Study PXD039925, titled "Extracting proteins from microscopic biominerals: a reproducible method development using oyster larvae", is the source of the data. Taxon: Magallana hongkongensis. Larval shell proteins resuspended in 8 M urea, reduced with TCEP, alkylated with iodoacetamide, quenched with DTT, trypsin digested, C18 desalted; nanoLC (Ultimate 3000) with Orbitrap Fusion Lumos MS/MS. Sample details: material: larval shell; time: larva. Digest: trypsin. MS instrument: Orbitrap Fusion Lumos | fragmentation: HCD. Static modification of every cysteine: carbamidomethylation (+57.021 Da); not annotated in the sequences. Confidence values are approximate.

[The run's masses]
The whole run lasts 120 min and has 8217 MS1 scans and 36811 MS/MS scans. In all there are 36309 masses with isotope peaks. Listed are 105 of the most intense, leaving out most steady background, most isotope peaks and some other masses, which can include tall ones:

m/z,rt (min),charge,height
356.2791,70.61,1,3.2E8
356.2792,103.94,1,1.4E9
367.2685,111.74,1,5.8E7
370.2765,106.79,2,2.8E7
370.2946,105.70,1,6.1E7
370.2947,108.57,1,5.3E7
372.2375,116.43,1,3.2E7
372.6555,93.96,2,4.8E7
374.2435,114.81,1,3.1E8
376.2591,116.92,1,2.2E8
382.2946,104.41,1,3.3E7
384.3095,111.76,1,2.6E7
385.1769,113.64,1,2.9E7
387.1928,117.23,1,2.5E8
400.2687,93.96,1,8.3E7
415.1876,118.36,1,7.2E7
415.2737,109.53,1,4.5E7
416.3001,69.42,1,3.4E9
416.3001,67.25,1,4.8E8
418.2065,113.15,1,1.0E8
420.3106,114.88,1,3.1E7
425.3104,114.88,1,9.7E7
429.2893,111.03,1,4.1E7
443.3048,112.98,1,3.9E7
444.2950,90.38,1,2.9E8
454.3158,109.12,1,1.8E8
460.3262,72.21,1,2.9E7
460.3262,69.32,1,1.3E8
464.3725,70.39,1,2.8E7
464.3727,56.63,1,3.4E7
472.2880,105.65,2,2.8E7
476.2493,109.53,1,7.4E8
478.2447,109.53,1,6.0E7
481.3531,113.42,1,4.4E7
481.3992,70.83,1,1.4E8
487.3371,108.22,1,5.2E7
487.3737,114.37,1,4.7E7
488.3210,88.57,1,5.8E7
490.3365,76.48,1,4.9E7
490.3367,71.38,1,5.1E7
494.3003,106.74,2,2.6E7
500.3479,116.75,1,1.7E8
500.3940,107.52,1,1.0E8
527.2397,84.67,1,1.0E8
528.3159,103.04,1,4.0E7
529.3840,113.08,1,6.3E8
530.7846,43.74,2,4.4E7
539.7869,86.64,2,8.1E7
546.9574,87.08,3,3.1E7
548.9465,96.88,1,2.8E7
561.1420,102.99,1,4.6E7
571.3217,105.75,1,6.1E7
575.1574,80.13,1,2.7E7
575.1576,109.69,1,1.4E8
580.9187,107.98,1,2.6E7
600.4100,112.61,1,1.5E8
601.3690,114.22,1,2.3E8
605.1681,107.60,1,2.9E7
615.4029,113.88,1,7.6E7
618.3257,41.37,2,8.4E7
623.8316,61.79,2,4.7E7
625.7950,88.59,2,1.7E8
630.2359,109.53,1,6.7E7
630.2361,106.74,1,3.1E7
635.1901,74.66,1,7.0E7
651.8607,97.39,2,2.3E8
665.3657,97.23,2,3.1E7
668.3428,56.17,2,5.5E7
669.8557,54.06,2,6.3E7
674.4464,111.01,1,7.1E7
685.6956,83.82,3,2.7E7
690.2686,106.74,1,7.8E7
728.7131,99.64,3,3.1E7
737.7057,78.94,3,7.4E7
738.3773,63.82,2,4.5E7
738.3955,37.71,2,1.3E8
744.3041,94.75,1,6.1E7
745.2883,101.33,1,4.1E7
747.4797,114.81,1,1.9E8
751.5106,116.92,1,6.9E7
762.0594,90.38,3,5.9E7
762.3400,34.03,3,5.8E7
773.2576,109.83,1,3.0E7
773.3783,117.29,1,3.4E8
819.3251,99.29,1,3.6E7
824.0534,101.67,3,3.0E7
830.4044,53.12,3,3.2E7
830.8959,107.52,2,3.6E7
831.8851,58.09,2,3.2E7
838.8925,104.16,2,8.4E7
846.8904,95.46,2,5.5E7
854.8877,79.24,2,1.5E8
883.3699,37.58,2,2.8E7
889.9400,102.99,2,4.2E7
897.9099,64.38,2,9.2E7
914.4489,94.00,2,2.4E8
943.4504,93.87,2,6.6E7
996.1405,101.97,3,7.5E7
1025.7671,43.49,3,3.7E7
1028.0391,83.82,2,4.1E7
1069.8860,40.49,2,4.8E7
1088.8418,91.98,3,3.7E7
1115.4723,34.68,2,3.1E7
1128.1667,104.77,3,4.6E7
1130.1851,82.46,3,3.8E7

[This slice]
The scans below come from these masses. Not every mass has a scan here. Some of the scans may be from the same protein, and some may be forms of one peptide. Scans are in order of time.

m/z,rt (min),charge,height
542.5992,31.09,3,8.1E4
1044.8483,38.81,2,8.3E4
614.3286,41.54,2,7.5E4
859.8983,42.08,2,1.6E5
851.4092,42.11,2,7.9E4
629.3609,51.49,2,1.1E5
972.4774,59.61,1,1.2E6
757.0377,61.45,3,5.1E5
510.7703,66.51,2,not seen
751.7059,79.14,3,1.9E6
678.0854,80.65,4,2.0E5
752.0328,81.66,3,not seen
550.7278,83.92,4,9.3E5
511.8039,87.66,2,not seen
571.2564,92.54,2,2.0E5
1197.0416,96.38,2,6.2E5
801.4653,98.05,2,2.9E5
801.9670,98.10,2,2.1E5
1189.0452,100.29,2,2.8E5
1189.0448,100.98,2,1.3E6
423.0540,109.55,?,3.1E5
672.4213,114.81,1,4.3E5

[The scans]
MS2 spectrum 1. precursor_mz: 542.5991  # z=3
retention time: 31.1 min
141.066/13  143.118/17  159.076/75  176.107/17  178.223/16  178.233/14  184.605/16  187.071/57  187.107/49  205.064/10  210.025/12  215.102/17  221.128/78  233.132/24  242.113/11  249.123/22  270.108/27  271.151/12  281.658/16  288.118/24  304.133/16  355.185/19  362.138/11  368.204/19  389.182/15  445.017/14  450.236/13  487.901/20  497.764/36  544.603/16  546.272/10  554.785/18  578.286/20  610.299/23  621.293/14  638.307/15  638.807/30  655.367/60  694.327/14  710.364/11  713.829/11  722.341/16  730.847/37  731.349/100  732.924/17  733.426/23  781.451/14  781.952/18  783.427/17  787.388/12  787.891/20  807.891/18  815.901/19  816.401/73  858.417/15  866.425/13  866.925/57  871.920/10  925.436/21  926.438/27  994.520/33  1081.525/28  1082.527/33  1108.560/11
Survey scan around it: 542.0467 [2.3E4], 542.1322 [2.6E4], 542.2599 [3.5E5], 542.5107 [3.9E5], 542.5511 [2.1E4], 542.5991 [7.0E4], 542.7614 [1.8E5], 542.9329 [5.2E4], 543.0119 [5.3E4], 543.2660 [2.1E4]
Assignments:
- y5, 655.367
- y6, 783.427
- y8, 994.520
- y8²⁺, 497.764
- y9, 1108.560
- y9²⁺, 554.785
- b2, 215.102
- b3, 362.138
- y9-NH3²⁺, 546.272
- a2, 187.107
Call: DVM[+15.9949]GVNPNQPHFVR - strong
Protein: Chitin-binding type-2 domain-containing protein (A0A8W8J343, Magallana gigas)

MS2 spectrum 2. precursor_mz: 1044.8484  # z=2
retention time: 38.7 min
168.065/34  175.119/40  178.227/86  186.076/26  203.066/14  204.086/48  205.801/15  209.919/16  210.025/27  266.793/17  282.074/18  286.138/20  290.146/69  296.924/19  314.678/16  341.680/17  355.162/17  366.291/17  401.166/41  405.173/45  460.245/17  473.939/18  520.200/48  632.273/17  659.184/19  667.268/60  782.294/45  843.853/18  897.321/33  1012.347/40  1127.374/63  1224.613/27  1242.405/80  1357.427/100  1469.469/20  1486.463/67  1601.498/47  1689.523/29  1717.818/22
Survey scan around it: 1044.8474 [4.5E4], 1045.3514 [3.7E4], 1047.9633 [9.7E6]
Assignments:
- y1, 175.119
- y2, 290.146
- y3, 405.173
- y4, 520.200
- y5, 667.268
- y6, 782.294
- y7, 897.321
- y8, 1012.347
- y9, 1127.374
- y10, 1242.405
- y11, 1357.427
- y12, 1486.463
- y13, 1601.498
- b3, 286.138
- b4, 401.166
- int(DS), 203.066
Call: IGDDSDEDDDDDDFDDDR - very strong
Protein: Chitin-binding type-2 domain-containing protein (A0A8W8J343, Magallana gigas)

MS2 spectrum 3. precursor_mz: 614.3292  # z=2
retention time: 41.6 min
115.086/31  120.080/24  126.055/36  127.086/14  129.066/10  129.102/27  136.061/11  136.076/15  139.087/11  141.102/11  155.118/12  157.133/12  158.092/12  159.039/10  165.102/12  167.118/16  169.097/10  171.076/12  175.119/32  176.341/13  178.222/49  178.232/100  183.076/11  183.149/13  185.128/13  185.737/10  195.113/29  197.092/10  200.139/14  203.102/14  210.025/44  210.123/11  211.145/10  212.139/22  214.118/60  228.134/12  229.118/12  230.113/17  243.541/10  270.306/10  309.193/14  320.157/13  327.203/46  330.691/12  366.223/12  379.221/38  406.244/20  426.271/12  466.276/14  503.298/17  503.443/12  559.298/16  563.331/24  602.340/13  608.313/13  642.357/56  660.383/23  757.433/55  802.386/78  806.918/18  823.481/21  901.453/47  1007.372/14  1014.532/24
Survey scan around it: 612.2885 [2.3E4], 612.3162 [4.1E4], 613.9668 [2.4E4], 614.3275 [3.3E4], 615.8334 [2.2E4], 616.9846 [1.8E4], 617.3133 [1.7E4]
Assignments:
- y1, 175.119
- y5, 642.357
- y6, 802.386
- y7, 901.453
- y8, 1014.532
- b2, 214.118
- b3, 327.203
- b4, 426.271
- y1-NH3, 158.092
- b2-NH3, 197.092
- b3-H2O, 309.193
Call: VNLVCPEIQR - strong
Protein: Spaetzle domain-containing protein (A0A8W8MP00, Magallana gigas)

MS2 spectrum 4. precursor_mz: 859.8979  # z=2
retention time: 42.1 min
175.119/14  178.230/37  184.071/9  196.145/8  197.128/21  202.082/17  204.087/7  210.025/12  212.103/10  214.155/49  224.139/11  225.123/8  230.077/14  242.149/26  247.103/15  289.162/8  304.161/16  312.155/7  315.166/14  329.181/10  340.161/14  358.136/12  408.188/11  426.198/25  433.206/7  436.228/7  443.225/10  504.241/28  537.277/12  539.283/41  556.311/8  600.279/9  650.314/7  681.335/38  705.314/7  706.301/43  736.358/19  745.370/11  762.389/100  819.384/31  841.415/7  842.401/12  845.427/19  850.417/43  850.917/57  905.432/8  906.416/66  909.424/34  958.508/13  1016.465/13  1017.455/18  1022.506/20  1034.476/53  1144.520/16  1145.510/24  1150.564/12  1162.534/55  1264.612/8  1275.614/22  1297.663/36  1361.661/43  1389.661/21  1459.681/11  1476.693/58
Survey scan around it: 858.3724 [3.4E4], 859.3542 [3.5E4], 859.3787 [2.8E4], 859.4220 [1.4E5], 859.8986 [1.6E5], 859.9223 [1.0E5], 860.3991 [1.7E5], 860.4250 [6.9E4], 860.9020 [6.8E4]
Assignments:
- y1, 175.119
- y2, 289.162
- y3, 436.228
- y4, 537.277
- y6, 762.389
- y7, 909.424
- y8, 1022.506
- y9, 1150.564
- y10, 1264.612
- y11, 1361.661
- y11²⁺, 681.335
- y12²⁺, 745.370
- b2, 230.077
- b3, 358.136
- y7-CH4SO, 845.427
- y8-CH4SO, 958.508
- y11-CH4SO, 1297.663
- y12-H2O²⁺, 736.358
- a2, 202.082
- int(QPN), 340.161
- int(PNQLM[+15.9949]), 600.279
Call: NN[+0.9840]QPNQLM[+15.9949]PQTFNR - weak; or N[+0.9840]NQPNQLM[+15.9949]PQTFNR - weak
The site of the modification is ambiguous.
Protein: Uncharacterized protein (A0A8W8MVX7, Magallana gigas)

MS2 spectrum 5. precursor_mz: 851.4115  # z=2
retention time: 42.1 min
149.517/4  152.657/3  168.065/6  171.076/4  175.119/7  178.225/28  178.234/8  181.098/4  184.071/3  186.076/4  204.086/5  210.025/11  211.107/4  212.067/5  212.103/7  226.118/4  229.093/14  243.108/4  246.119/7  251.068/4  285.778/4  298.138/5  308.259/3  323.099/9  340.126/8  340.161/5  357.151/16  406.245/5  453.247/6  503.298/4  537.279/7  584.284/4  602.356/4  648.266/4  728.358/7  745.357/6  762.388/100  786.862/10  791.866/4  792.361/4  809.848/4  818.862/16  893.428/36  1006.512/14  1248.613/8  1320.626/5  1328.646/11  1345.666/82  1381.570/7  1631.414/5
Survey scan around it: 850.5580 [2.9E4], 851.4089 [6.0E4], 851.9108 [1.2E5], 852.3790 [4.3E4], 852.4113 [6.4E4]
Assignments:
- y1, 175.119
- y4, 537.279
- y6, 762.388
- y7, 893.428
- y8, 1006.512
- y10, 1248.613
- y11, 1345.666
- b2, 229.093
- b3, 357.151
- y6-NH3, 745.357
- y11-NH3, 1328.646
- y12-H2O²⁺, 728.358
- b2-NH3, 212.067
- b3-NH3, 340.126
- b7-NH3, 792.361
- int(PN), 212.103
- int(QP), 226.118
- int(NQ), 243.108
- int(NQP), 340.161
- int(PNQL), 453.247
- int(PNQLM), 584.284
Call: NNQPNQLMPQTFNR - very strong
Protein: Uncharacterized protein (A0A8W8MVX7, Magallana gigas)

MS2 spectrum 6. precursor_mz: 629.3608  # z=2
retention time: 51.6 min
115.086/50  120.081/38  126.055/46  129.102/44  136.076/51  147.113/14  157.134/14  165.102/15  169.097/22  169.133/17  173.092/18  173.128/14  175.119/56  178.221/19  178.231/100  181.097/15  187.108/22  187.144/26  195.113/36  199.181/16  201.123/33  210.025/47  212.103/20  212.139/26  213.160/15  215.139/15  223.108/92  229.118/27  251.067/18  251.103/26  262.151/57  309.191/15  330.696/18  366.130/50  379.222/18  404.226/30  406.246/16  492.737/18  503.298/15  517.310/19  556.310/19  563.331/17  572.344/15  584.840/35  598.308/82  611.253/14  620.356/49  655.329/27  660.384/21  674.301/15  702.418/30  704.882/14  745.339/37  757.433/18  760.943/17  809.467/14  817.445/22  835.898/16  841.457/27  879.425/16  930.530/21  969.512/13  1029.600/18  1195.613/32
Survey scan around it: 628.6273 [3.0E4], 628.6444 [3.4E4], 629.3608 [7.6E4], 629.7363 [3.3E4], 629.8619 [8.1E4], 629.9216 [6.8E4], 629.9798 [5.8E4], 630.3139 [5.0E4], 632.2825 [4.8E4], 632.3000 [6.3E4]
Assignments:
- y1, 175.119
- y7, 817.445
- y8, 930.530
- y9, 1029.600
- b2, 229.118
- a2, 201.123
- parent-H2O²⁺, 620.356
Call: VEVLTLKNDAR - weak; or VLDLKNAVTER - very weak
Another sequence also explains some of the peaks.
Protein: KY-like immunoglobulin-like domain-containing protein (A0A8W8HYG1, Magallana gigas), if the peptide is right

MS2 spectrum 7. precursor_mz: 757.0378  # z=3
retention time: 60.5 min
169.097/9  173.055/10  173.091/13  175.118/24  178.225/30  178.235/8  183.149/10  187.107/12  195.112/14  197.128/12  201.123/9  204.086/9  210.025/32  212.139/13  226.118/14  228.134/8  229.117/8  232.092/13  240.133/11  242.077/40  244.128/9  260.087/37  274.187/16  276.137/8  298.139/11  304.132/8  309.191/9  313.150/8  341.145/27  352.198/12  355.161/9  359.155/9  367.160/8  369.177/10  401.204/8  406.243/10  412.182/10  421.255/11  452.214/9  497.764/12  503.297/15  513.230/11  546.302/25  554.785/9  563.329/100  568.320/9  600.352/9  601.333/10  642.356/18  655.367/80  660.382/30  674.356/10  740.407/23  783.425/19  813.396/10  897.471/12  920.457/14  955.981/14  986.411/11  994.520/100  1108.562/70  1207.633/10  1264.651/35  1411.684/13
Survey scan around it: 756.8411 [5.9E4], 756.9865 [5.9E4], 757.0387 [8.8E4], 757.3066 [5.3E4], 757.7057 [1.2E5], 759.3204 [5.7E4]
Against scan 1, this peptide measures about 643.32 Da heavier. Recurring here: that scan's y5, y6, y8, y8²⁺, y9 and y9²⁺.
Assignments:
- y1, 175.118
- y2, 274.187
- y3, 421.255
- y5, 655.367
- y6, 783.425
- y7, 897.471
- y8, 994.520
- y8²⁺, 497.764
- y9, 1108.562
- y9²⁺, 554.785
- y10, 1207.633
- y11, 1264.651
- y12, 1411.684
- y14²⁺, 813.396
- y16²⁺, 920.457
- y17²⁺, 955.981
- b2, 173.055
- b3, 260.087
- b4, 359.155
- b3-H2O, 242.077
- b4-H2O, 341.145
- b5-H2O, 412.182
- b6-H2O, 513.230
- a3, 232.092
- int(SV-H2O), 169.097
- int(AT), 173.091
- int(SV), 187.107
- int(LD-CO), 201.123
- int(QP), 226.118
- int(LD), 229.117
- int(GSV), 244.128
- int(VM[+15.9949]G), 304.132
- int(ATLD), 401.204
Call: DGSVATLDVM[+15.9949]GVNPNQPHFVR - very strong
Protein: Chitin-binding type-2 domain-containing protein (A0A8W8J343, Magallana gigas)

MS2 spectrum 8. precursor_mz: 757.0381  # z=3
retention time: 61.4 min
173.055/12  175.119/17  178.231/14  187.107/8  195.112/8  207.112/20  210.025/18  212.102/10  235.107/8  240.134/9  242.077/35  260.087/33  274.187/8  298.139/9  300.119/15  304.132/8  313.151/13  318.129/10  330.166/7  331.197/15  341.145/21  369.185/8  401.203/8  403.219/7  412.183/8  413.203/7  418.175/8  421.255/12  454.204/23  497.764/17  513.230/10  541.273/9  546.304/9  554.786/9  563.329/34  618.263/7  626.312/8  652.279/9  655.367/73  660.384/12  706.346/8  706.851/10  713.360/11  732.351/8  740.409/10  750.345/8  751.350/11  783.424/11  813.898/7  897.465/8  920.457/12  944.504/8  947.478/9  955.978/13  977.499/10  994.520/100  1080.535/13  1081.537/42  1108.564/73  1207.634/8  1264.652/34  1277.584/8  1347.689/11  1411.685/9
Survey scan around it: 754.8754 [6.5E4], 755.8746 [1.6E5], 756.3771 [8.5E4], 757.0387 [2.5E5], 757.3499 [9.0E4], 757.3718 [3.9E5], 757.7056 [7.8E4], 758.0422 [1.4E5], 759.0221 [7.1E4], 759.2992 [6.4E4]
The same precursor as scan 7. Recurring here: that scan's y8²⁺, y9, y9²⁺, y10, y11, y12, y16²⁺ and y17²⁺.
Assignments:
- y1, 175.119
- y2, 274.187
- y3, 421.255
- y5, 655.367
- y6, 783.424
- y7, 897.465
- y8, 994.520
- y8²⁺, 497.764
- y9, 1108.564
- y9²⁺, 554.786
- y10, 1207.634
- y11, 1264.652
- y12, 1411.685
- y12²⁺, 706.346
- y16²⁺, 920.457
- y17²⁺, 955.978
- b2, 173.055
- b3, 260.087
- y8-NH3, 977.499
- y12-CH4SO, 1347.689
- b3-H2O, 242.077
- b4-H2O, 341.145
- b5-H2O, 412.183
- b6-H2O, 513.230
- b7-H2O, 626.312
- int(SV), 187.107
- int(NP), 212.102
- int(VM[+15.9949]G), 304.132
- int(TLD), 330.166
- int(ATLD), 401.203
- int(M[+15.9949]GVN), 418.175
- int(NPNQ), 454.204
- y12²⁺+i, 706.851
Call: DGSVATLDVM[+15.9949]GVNPNQPHFVR - very strong
Protein: Chitin-binding type-2 domain-containing protein (A0A8W8J343, Magallana gigas)

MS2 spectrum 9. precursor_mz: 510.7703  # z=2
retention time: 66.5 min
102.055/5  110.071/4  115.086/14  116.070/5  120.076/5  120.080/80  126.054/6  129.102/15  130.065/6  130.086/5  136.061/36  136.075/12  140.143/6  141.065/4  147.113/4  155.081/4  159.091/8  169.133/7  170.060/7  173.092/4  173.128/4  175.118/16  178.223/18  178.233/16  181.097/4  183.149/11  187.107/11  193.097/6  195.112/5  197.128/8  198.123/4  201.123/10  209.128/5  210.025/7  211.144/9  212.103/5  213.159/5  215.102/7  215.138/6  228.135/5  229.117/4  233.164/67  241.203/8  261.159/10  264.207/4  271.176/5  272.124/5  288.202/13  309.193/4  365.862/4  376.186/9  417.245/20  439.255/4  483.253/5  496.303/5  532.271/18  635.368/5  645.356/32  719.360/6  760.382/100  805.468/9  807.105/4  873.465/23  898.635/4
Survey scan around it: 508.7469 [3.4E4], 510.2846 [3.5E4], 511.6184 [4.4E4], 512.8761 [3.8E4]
Assignments:
- y1, 175.118
- y2, 288.202
- y3, 417.245
- y4, 532.271
- y5, 645.356
- y6, 760.382
- y7, 873.465
- b2, 261.159
- b3, 376.186
- y2-NH3, 271.176
- a2, 233.164
- int(LD-CO), 201.123
- int(LD), 229.117
- immonium E, 102.055
- immonium F, 120.080
Call: FLDIDELR - very strong
Protein: Protein OS-9 (A0A8W8ND70, Magallana gigas)

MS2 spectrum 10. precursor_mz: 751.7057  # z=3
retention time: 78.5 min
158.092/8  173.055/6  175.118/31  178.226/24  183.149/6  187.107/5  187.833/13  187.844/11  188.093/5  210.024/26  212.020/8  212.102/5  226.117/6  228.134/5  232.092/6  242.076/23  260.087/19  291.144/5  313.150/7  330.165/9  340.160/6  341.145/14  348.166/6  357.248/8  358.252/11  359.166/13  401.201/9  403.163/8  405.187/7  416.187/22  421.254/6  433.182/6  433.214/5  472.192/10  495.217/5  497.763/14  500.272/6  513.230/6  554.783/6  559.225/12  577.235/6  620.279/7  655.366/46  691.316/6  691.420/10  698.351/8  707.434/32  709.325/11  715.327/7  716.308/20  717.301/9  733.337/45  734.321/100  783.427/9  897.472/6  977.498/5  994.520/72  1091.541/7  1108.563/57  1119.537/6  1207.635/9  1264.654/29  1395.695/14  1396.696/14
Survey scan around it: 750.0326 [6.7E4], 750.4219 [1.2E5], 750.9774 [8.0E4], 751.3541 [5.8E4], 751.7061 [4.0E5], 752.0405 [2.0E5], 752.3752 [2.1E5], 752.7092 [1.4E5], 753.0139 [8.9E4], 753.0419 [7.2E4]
Against scan 7, the neutral mass is about 16.00 Da lighter. Shared peaks include that scan's y6, y7, y8, y8²⁺, y9, y9²⁺, y10 and y11. Moved by the same mass: that scan's y12 to 1395.695.
Assignments:
- y1, 175.118
- y3, 421.254
- y5, 655.366
- y6, 783.427
- y7, 897.472
- y8, 994.520
- y8²⁺, 497.763
- y9, 1108.563
- y9²⁺, 554.783
- y10, 1207.635
- y11, 1264.654
- y12, 1395.695
- y12²⁺, 698.351
- b2, 173.055
- b3, 260.087
- y1-NH3, 158.092
- y8-NH3, 977.498
- y9-NH3, 1091.541
- b3-H2O, 242.076
- b4-H2O, 341.145
- b6-H2O, 513.230
- a3, 232.092
- int(SV), 187.107
- int(NP), 212.102
- int(QP), 226.117
- int(TLD), 330.165
- int(PNQ), 340.160
- int(ATLD), 401.201
- int(DVMG), 403.163
- y12+i, 1396.696
Call: DGSVATLDVMGVNPNQPHFVR - very strong
Protein: Chitin-binding type-2 domain-containing protein (A0A8W8J343, Magallana gigas)

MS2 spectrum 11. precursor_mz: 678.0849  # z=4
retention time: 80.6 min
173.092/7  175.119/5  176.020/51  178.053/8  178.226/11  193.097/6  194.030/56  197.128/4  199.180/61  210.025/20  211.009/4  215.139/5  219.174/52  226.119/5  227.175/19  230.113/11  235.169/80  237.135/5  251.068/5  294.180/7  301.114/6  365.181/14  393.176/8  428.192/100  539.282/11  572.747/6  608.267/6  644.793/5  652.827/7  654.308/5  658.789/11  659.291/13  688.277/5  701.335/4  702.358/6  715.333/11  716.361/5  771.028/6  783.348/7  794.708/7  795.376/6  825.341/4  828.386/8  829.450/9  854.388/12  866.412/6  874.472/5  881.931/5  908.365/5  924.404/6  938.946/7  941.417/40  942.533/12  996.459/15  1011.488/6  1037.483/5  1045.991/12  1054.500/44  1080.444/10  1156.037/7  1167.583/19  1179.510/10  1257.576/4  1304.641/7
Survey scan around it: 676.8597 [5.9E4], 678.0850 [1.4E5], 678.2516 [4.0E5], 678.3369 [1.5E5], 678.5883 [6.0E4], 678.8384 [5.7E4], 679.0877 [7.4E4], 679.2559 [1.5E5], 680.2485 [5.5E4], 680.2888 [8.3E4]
Assignments:
- y2, 294.180
- y5, 539.282
- y6, 654.308
- y7, 783.348
- y8, 854.388
- y9, 941.417
- y10, 1054.500
- y11, 1167.583
- y12, 1304.641
- y12²⁺, 652.827
- y13²⁺, 702.358
- y17²⁺, 938.946
- y18²⁺, 996.459
- y19²⁺, 1045.991
- y21²⁺, 1156.037
- y21³⁺, 771.028
- y22³⁺, 794.708
- y23³⁺, 828.386
- b2, 227.175
- y10-NH3, 1037.483
- a2, 199.180
- int(TAG), 230.113
- int(TAGY), 393.176
Call: IITAGYVDDKDDVHLLSAEDSSAFK - very strong
Protein: Protein OS-9 (A0A8W8ND70, Magallana gigas)

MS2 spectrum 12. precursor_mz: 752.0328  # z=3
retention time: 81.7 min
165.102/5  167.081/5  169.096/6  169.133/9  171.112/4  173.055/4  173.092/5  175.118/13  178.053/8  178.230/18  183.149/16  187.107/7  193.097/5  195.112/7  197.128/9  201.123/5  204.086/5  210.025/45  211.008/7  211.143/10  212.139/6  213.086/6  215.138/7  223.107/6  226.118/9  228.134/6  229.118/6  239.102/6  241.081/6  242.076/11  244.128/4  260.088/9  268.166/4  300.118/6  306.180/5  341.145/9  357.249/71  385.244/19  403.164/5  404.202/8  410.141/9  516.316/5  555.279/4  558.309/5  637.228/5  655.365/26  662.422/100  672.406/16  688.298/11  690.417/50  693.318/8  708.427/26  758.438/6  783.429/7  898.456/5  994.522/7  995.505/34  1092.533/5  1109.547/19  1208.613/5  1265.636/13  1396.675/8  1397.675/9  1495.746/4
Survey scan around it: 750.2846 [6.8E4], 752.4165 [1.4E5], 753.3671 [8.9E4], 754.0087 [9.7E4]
Relative to scan 10, the neutral mass is about 0.98 Da heavier. Shared peaks include that scan's b2, b3, y1, y5 and y6. Shifted by that mass, divided by the ion's charge: that scan's y7 to 898.456, y8 to 995.505, y9 to 1109.547, y9²⁺ to 555.279, y10 to 1208.613.
Assignments:
- y1, 175.118
- y4, 558.309
- y5, 655.365
- y6, 783.429
- y7, 898.456
- y8, 995.505
- y9, 1109.547
- y9²⁺, 555.279
- y10, 1208.613
- y11, 1265.636
- y12, 1396.675
- y13, 1495.746
- b2, 173.055
- b3, 260.088
- b3-H2O, 242.076
- b4-H2O, 341.145
- int(GSV-H2O), 226.118
- int(GSV), 244.128
- int(VATL), 385.244
- int(DVMG), 403.164
- y12+i, 1397.675
Call: DGSVATLDVMGVNPN[+0.9840]QPHFVR - strong; or DGSVATLDVMGVNPNQ[+0.9840]PHFVR - very weak
The site of the modification is ambiguous.
Protein: Chitin-binding type-2 domain-containing protein (A0A8W8J343, Magallana gigas)

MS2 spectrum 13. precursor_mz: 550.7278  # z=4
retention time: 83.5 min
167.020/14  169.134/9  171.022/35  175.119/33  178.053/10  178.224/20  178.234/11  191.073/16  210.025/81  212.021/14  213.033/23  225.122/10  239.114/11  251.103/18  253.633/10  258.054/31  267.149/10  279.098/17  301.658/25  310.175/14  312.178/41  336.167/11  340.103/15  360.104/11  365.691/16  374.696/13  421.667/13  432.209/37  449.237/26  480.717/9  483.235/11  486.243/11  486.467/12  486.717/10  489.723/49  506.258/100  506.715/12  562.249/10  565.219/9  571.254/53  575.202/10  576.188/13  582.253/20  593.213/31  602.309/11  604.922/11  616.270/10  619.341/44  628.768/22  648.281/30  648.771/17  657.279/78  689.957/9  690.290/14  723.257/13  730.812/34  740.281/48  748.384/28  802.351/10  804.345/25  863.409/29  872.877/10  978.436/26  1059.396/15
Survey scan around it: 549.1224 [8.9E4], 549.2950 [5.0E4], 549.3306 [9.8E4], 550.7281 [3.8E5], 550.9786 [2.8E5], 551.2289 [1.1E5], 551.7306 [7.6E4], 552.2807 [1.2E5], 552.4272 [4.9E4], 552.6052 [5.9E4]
Assignments:
- y1, 175.119
- y2, 312.178
- y3, 449.237
- y3²⁺, 225.122
- y4, 506.258
- y4²⁺, 253.633
- y5, 619.341
- y5²⁺, 310.175
- y6, 748.384
- y6²⁺, 374.696
- y7, 863.409
- y7²⁺, 432.209
- y8, 978.436
- y8²⁺, 489.723
- y9²⁺, 571.254
- y10²⁺, 628.768
- y11²⁺, 657.279
- y12²⁺, 730.812
- y13²⁺, 804.345
- y14²⁺, 872.877
- y14³⁺, 582.253
- y16³⁺, 648.281
- y16⁴⁺, 486.467
- b2, 258.054
- b5, 593.213
- b6, 740.281
- b9, 1059.396
- y5-NH3, 602.309
- y5-NH3²⁺, 301.658
- y6-H2O²⁺, 365.691
- y8-H2O²⁺, 480.717
- y9-H2O²⁺, 562.249
- y11-NH3²⁺, 648.771
- b5-H2O, 575.202
- b5-NH3, 576.188
- b6-NH3, 723.257
- a5, 565.219
- int(TH), 239.114
- int(DY-CO), 251.103
- int(DY), 279.098
- int(PTH), 336.167
- int(DDE), 360.104
- int(PTHF), 483.235
- y16⁴⁺+i, 486.717
Call: CN[-17.0265]PTHFFGDYDDELGHHR - moderate
Protein: Chitin-binding type-2 domain-containing protein (A0A8W8J343, Magallana gigas), if the peptide is right

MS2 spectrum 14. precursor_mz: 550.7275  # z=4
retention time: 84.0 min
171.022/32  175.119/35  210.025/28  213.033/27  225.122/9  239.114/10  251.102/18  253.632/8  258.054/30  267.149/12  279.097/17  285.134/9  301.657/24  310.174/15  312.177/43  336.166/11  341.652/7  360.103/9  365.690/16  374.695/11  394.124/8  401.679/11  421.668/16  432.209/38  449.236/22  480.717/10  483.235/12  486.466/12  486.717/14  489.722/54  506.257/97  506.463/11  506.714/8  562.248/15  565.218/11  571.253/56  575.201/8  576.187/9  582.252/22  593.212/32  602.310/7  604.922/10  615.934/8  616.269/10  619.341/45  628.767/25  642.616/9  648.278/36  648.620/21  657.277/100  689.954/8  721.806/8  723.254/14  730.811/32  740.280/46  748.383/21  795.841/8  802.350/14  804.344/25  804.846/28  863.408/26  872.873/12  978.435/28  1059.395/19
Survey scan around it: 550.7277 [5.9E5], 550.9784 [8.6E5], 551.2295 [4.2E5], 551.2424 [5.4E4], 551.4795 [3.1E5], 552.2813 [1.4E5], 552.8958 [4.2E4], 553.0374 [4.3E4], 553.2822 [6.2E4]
Assignments:
- y1, 175.119
- y2, 312.177
- y3, 449.236
- y3²⁺, 225.122
- y4, 506.257
- y4²⁺, 253.632
- y5, 619.341
- y5²⁺, 310.174
- y6, 748.383
- y6²⁺, 374.695
- y7, 863.408
- y7²⁺, 432.209
- y8, 978.435
- y8²⁺, 489.722
- y9²⁺, 571.253
- y10²⁺, 628.767
- y11²⁺, 657.277
- y12²⁺, 730.811
- y13²⁺, 804.344
- y14²⁺, 872.873
- y14³⁺, 582.252
- y15³⁺, 615.934
- y16⁴⁺, 486.466
- b2, 258.054
- b5, 593.212
- b6, 740.280
- b9, 1059.395
- y5-NH3, 602.310
- y5-NH3²⁺, 301.657
- y6-H2O²⁺, 365.690
- y8-H2O²⁺, 480.717
- y9-H2O²⁺, 562.248
- y12-H2O²⁺, 721.806
- b5-H2O, 575.201
- b5-NH3, 576.187
- b6-NH3, 723.254
- a5, 565.218
- int(TH), 239.114
- int(DY-CO), 251.102
- int(DY), 279.097
- int(HF), 285.134
- int(PTH), 336.166
- int(DDE), 360.103
- int(DYD), 394.124
- int(PTHF), 483.235
- y16⁴⁺+i, 486.717
- y15³⁺+i, 616.269
- y13²⁺+i, 804.846
Call: CN[-17.0265]PTHFFGDYDDELGHHR - moderate
Protein: Chitin-binding type-2 domain-containing protein (A0A8W8J343, Magallana gigas), if the peptide is right

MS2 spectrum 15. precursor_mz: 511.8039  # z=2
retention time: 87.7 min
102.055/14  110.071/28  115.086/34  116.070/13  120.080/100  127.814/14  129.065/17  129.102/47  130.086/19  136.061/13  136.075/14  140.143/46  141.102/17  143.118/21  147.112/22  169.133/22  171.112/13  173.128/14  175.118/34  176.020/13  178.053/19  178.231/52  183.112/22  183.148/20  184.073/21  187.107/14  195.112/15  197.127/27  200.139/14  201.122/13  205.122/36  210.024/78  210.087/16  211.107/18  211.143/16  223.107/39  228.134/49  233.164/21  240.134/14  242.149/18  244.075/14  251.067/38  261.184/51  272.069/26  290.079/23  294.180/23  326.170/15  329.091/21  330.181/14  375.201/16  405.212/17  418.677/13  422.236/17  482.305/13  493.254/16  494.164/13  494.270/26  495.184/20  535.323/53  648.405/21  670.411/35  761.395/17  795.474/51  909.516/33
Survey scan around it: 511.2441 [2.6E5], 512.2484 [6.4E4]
Assignments:
- y1, 147.112
- y2, 294.180
- y3, 422.236
- y4, 535.323
- y5, 648.405
- y6, 795.474
- y7, 909.516
- b2, 228.134
- b3, 375.201
- y1-H2O, 129.102
- y1-NH3, 130.086
- y3-NH3, 405.212
- b2-NH3, 211.107
- a2, 200.139
- immonium F, 120.080
Call: INFILQFK - very strong
Protein: Fibropellin-1 (A0A8W8ITQ0, Magallana gigas)

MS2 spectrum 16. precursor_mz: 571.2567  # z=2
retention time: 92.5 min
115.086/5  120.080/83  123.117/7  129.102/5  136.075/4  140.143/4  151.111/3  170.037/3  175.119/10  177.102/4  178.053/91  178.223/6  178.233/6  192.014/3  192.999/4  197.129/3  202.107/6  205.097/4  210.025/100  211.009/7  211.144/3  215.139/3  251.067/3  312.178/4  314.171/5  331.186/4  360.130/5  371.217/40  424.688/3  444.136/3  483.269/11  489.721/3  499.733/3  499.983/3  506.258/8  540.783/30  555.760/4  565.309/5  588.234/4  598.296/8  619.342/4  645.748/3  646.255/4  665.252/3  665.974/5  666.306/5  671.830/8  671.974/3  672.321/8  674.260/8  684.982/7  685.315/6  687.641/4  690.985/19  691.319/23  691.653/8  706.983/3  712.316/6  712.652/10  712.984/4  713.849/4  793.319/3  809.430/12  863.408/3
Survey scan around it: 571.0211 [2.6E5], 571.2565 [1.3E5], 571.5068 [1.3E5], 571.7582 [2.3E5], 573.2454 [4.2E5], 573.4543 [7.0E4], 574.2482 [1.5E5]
Assignments:
- y1, 175.119
- y2, 312.178
- y4, 506.258
- y5, 619.342
- y7, 863.408
- y8²⁺, 489.721
- immonium Y, 136.075
Call: YDDELGHHR - moderate
Protein: Chitin-binding type-2 domain-containing protein (A0A8W8J343, Magallana gigas), if the peptide is right

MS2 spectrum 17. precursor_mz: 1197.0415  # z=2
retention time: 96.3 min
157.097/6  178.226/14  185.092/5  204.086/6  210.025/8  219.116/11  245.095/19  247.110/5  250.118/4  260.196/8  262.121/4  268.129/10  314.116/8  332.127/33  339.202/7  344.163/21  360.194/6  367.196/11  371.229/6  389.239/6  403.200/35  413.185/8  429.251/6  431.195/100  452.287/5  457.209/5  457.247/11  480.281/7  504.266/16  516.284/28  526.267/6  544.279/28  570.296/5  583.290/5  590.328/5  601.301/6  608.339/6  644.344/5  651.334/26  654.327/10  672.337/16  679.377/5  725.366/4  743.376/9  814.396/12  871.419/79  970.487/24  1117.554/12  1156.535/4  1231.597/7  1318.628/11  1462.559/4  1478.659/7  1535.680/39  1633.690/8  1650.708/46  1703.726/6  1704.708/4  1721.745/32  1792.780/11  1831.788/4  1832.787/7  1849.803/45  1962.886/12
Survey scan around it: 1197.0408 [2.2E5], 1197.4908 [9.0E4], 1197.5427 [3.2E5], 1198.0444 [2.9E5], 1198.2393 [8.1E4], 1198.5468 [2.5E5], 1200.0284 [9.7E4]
Assignments:
- y2, 260.196
- y3, 389.239
- y4, 504.266
- y5, 651.334
- y6, 814.396
- y7, 871.419
- y8, 970.487
- y9, 1117.554
- y10, 1231.597
- y11, 1318.628
- y12, 1478.659
- y13, 1535.680
- y14, 1650.708
- y15, 1721.745
- y16, 1792.780
- y17, 1849.803
- y18, 1962.886
- b2, 185.092
- b3, 332.127
- b4, 431.195
- b5, 544.279
- b6, 601.301
- b7, 672.337
- b8, 743.376
- y3-H2O, 371.229
- y14-NH3, 1633.690
- y15-H2O, 1703.726
- y15-NH3, 1704.708
- y17-H2O, 1831.788
- y17-NH3, 1832.787
- b3-CH4SO, 268.129
- b3-H2O, 314.116
- b4-CH4SO, 367.196
- b4-H2O, 413.185
- b5-CH4SO, 480.281
- b5-H2O, 526.267
- b6-H2O, 583.290
- b7-CH4SO, 608.339
- b7-H2O, 654.327
- b8-CH4SO, 679.377
- b8-H2O, 725.366
- a2, 157.097
- a4, 403.200
- a5, 516.284
- a7, 644.344
- int(M[+15.9949]V-CO), 219.116
- int(PM[+15.9949]), 245.095
- int(M[+15.9949]V), 247.110
- int(PM[+15.9949]V), 344.163
- int(M[+15.9949]VI), 360.194
- int(PM[+15.9949]VI), 457.247
Call: SPM[+15.9949]VIGAAN[+0.9840]GCSNFVGYFDELK - very strong
Protein: Chitin-binding type-2 domain-containing protein (A0A8W8J343, Magallana gigas)

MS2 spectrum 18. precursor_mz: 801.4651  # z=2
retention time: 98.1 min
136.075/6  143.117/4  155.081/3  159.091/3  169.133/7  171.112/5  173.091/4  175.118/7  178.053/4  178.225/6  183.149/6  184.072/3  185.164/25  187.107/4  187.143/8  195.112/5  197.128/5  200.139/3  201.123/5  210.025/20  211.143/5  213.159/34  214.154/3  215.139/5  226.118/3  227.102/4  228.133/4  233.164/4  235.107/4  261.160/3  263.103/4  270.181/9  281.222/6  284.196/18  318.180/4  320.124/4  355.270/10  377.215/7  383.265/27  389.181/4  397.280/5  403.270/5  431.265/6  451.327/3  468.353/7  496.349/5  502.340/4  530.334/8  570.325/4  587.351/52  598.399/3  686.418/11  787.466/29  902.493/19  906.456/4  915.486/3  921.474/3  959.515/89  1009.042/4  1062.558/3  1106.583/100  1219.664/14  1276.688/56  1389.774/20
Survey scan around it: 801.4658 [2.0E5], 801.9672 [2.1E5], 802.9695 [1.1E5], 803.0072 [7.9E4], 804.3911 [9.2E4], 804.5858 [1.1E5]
Assignments:
- y1, 175.118
- y3, 377.215
- y5, 587.351
- y6, 686.418
- y7, 787.466
- y8, 902.493
- y9, 959.515
- y10, 1106.583
- y11, 1219.664
- y12, 1276.688
- y13, 1389.774
- b2, 213.159
- b4, 383.265
- b5, 496.349
- y5-NH3, 570.325
- a2, 185.164
- a4, 355.270
- a5, 468.353
- int(IG-CO), 143.117
- int(VP-CO), 169.133
- int(IG), 171.112
- int(PI-CO), 183.149
- int(IT-CO), 187.143
- int(VP), 197.128
- int(TV), 201.123
- int(PI), 211.143
- int(IT), 215.139
- int(LF-CO), 233.164
- int(LF), 261.160
- int(VIG), 270.181
- int(IGL), 284.196
- int(GLF), 318.180
- int(FGD), 320.124
- int(IGLF), 431.265
Call: IVIGLFGDTVPITTR - very strong
Protein: Peptidyl-prolyl cis-trans isomerase (CGI_10023851, K1R1H8, Magallana gigas)

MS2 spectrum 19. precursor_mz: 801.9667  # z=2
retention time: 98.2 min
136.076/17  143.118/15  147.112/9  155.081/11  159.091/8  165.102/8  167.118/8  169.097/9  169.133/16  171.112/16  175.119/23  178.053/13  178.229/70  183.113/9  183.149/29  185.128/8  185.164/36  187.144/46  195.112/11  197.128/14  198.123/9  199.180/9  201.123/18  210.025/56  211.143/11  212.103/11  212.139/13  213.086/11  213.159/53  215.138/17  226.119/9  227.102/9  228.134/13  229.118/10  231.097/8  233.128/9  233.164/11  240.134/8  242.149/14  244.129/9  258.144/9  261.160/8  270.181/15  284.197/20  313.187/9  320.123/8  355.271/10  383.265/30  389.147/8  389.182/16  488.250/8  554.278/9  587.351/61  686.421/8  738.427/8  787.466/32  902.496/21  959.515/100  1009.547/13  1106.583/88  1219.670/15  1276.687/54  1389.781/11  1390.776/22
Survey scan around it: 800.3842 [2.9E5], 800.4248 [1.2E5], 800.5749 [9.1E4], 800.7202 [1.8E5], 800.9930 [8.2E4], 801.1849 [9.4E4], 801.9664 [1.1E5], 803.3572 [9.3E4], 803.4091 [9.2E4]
Assignments:
- y1, 175.119
- y5, 587.351
- y6, 686.421
- y7, 787.466
- y8, 902.496
- y9, 959.515
- y10, 1106.583
- y11, 1219.670
- y12, 1276.687
- y13, 1389.781
- b2, 213.159
- b4, 383.265
- a2, 185.164
- a4, 355.271
- int(IG-CO), 143.118
- int(VP-CO), 169.133
- int(IG), 171.112
- int(TV-H2O), 183.113
- int(PI-CO), 183.149
- int(IT-CO), 187.144
- int(VP), 197.128
- int(TV), 201.123
- int(PI), 211.143
- int(IT), 215.138
- int(LF-CO), 233.164
- int(LF), 261.160
- int(VIG), 270.181
- int(IGL), 284.197
- int(FGD), 320.123
- y13+i, 1390.776
Call: IVIGLFGDTVPITTR selected as M+1 - very strong
Protein: Peptidyl-prolyl cis-trans isomerase (CGI_10023851, K1R1H8, Magallana gigas)

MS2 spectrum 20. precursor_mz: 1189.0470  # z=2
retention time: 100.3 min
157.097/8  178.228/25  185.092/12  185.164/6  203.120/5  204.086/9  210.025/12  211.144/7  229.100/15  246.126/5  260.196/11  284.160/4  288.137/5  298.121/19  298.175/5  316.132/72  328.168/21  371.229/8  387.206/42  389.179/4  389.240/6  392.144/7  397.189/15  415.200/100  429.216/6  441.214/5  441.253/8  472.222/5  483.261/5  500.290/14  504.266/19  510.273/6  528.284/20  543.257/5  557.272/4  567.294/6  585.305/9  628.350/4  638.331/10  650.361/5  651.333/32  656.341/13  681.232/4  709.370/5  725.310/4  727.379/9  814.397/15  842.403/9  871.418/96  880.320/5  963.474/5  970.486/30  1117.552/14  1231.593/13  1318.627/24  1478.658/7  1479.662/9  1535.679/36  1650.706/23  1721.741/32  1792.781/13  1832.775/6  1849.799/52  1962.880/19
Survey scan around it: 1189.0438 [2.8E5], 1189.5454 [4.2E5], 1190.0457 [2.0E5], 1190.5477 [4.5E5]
Relative to scan 17, the neutral mass is about 15.99 Da lighter. Shared peaks include scan 17's y11, y12, y13, y14, y15, y16, y17 and y18. Moved by the same mass: scan 17's b3 to 316.132, b4 to 415.200, b5 to 528.284, b6 to 585.305, b7 to 656.341.
Assignments:
- y2, 260.196
- y3, 389.240
- y4, 504.266
- y5, 651.333
- y6, 814.397
- y7, 871.418
- y8, 970.486
- y9, 1117.552
- y10, 1231.593
- y11, 1318.627
- y12, 1478.658
- y13, 1535.679
- y14, 1650.706
- y15, 1721.741
- y16, 1792.781
- y17, 1849.799
- y18, 1962.880
- b2, 185.092
- b3, 316.132
- b4, 415.200
- b5, 528.284
- b6, 585.305
- b7, 656.341
- b8, 727.379
- b9, 842.403
- y3-H2O, 371.229
- y17-NH3, 1832.775
- b3-H2O, 298.121
- b4-H2O, 397.189
- b5-H2O, 510.273
- b6-H2O, 567.294
- b7-H2O, 638.331
- b8-H2O, 709.370
- a2, 157.097
- a3, 288.137
- a4, 387.206
- a5, 500.290
- a7, 628.350
- int(PM), 229.100
- int(PMV), 328.168
- int(FDE), 392.144
- int(PMVI), 441.253
- y12+i, 1479.662
Call: SPMVIGAAN[+0.9840]GCSNFVGYFDELK - very strong
Protein: Chitin-binding type-2 domain-containing protein (A0A8W8J343, Magallana gigas)

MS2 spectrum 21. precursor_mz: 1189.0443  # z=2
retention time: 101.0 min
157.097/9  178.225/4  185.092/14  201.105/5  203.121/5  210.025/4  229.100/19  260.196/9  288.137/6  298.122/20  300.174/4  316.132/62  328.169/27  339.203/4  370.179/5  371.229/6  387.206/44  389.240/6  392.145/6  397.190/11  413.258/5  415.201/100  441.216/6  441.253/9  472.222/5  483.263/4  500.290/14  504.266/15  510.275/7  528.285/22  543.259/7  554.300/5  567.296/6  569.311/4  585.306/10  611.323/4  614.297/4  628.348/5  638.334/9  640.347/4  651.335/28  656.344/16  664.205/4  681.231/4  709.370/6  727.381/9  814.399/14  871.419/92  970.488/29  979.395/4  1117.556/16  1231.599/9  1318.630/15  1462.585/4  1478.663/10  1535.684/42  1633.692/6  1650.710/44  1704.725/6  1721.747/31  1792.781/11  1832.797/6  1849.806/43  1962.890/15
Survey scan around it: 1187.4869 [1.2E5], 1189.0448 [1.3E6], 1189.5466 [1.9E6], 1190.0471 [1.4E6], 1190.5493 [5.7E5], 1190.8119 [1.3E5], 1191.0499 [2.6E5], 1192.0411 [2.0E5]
Same precursor as scan 20. The peaks in common include that scan's y11, y12, y13, y14, y15, y16, y17 and y18.
Assignments:
- y2, 260.196
- y3, 389.240
- y4, 504.266
- y5, 651.335
- y6, 814.399
- y7, 871.419
- y8, 970.488
- y9, 1117.556
- y10, 1231.599
- y11, 1318.630
- y12, 1478.663
- y13, 1535.684
- y14, 1650.710
- y15, 1721.747
- y16, 1792.781
- y17, 1849.806
- y18, 1962.890
- b2, 185.092
- b3, 316.132
- b4, 415.201
- b5, 528.285
- b6, 585.306
- b7, 656.344
- b8, 727.381
- y3-H2O, 371.229
- y14-NH3, 1633.692
- y15-NH3, 1704.725
- b3-H2O, 298.122
- b4-H2O, 397.190
- b5-H2O, 510.275
- b6-H2O, 567.296
- b7-H2O, 638.334
- b8-H2O, 709.370
- a2, 157.097
- a3, 288.137
- a4, 387.206
- a5, 500.290
- a7, 628.348
- int(PM-CO), 201.105
- int(PM), 229.100
- int(PMV), 328.169
- int(FDE), 392.145
- int(PMVI), 441.253
- int(PMVIGA), 569.311
Call: SPMVIGAAN[+0.9840]GCSNFVGYFDELK - very strong
Protein: Chitin-binding type-2 domain-containing protein (A0A8W8J343, Magallana gigas)

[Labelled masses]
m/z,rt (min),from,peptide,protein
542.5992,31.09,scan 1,DVM[+15.9949]GVNPNQPHFVR,Chitin-binding type-2 domain-containing protein (A0A8W8J343)
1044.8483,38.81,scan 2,IGDDSDEDDDDDDFDDDR,Chitin-binding type-2 domain-containing protein (A0A8W8J343)
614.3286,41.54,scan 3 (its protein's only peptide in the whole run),VNLVCPEIQR,Spaetzle domain-containing protein (A0A8W8MP00) (rests on one peptide)
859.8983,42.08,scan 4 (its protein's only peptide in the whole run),NN[+0.9840]QPNQLM[+15.9949]PQTFNR (site uncertain),Uncharacterized protein (A0A8W8MVX7) (rests on one peptide)
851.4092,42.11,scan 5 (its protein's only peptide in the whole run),NNQPNQLMPQTFNR,Uncharacterized protein (A0A8W8MVX7) (rests on one peptide)
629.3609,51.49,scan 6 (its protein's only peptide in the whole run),VEVLTLKNDAR (only a guess),"KY-like immunoglobulin-like domain-containing protein (A0A8W8HYG1), if the peptide is right (rests on one peptide)"
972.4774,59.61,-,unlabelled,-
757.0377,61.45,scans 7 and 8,DGSVATLDVM[+15.9949]GVNPNQPHFVR,Chitin-binding type-2 domain-containing protein (A0A8W8J343)
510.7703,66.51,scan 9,FLDIDELR,Protein OS-9 (A0A8W8ND70)
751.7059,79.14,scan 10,DGSVATLDVMGVNPNQPHFVR,Chitin-binding type-2 domain-containing protein (A0A8W8J343)
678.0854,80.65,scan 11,IITAGYVDDKDDVHLLSAEDSSAFK,Protein OS-9 (A0A8W8ND70)
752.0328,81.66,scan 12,DGSVATLDVMGVNPN[+0.9840]QPHFVR (site uncertain),Chitin-binding type-2 domain-containing protein (A0A8W8J343)
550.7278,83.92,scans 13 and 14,CN[-17.0265]PTHFFGDYDDELGHHR (uncertain),"Chitin-binding type-2 domain-containing protein (A0A8W8J343), if the peptide is right"
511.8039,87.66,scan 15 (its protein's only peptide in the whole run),INFILQFK,Fibropellin-1 (A0A8W8ITQ0) (rests on one peptide)
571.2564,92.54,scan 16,YDDELGHHR (uncertain),"Chitin-binding type-2 domain-containing protein (A0A8W8J343), if the peptide is right"
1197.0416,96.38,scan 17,SPM[+15.9949]VIGAAN[+0.9840]GCSNFVGYFDELK,Chitin-binding type-2 domain-containing protein (A0A8W8J343)
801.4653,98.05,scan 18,IVIGLFGDTVPITTR,Peptidyl-prolyl cis-trans isomerase (K1R1H8)
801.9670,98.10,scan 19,IVIGLFGDTVPITTR selected as M+1,Peptidyl-prolyl cis-trans isomerase (K1R1H8)
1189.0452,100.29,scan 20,SPMVIGAAN[+0.9840]GCSNFVGYFDELK,Chitin-binding type-2 domain-containing protein (A0A8W8J343)
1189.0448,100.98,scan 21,SPMVIGAAN[+0.9840]GCSNFVGYFDELK,Chitin-binding type-2 domain-containing protein (A0A8W8J343)
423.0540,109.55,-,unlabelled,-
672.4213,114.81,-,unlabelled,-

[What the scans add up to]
- Scans 1, 2, 7, 8, 10, 12, 17, 20 and 21: 4 peptides of Chitin-binding type-2 domain-containing protein (A0A8W8J343, Magallana gigas). These scans cover residues 326-346, 377-398 and 420-437 of its 439 residues. Scans 13, 14 and 16 may belong here too.
- Scans 9 and 11: 2 peptides of Protein OS-9 (A0A8W8ND70, Magallana gigas). These scans cover residues 22-29 and 651-675 of its 718 residues.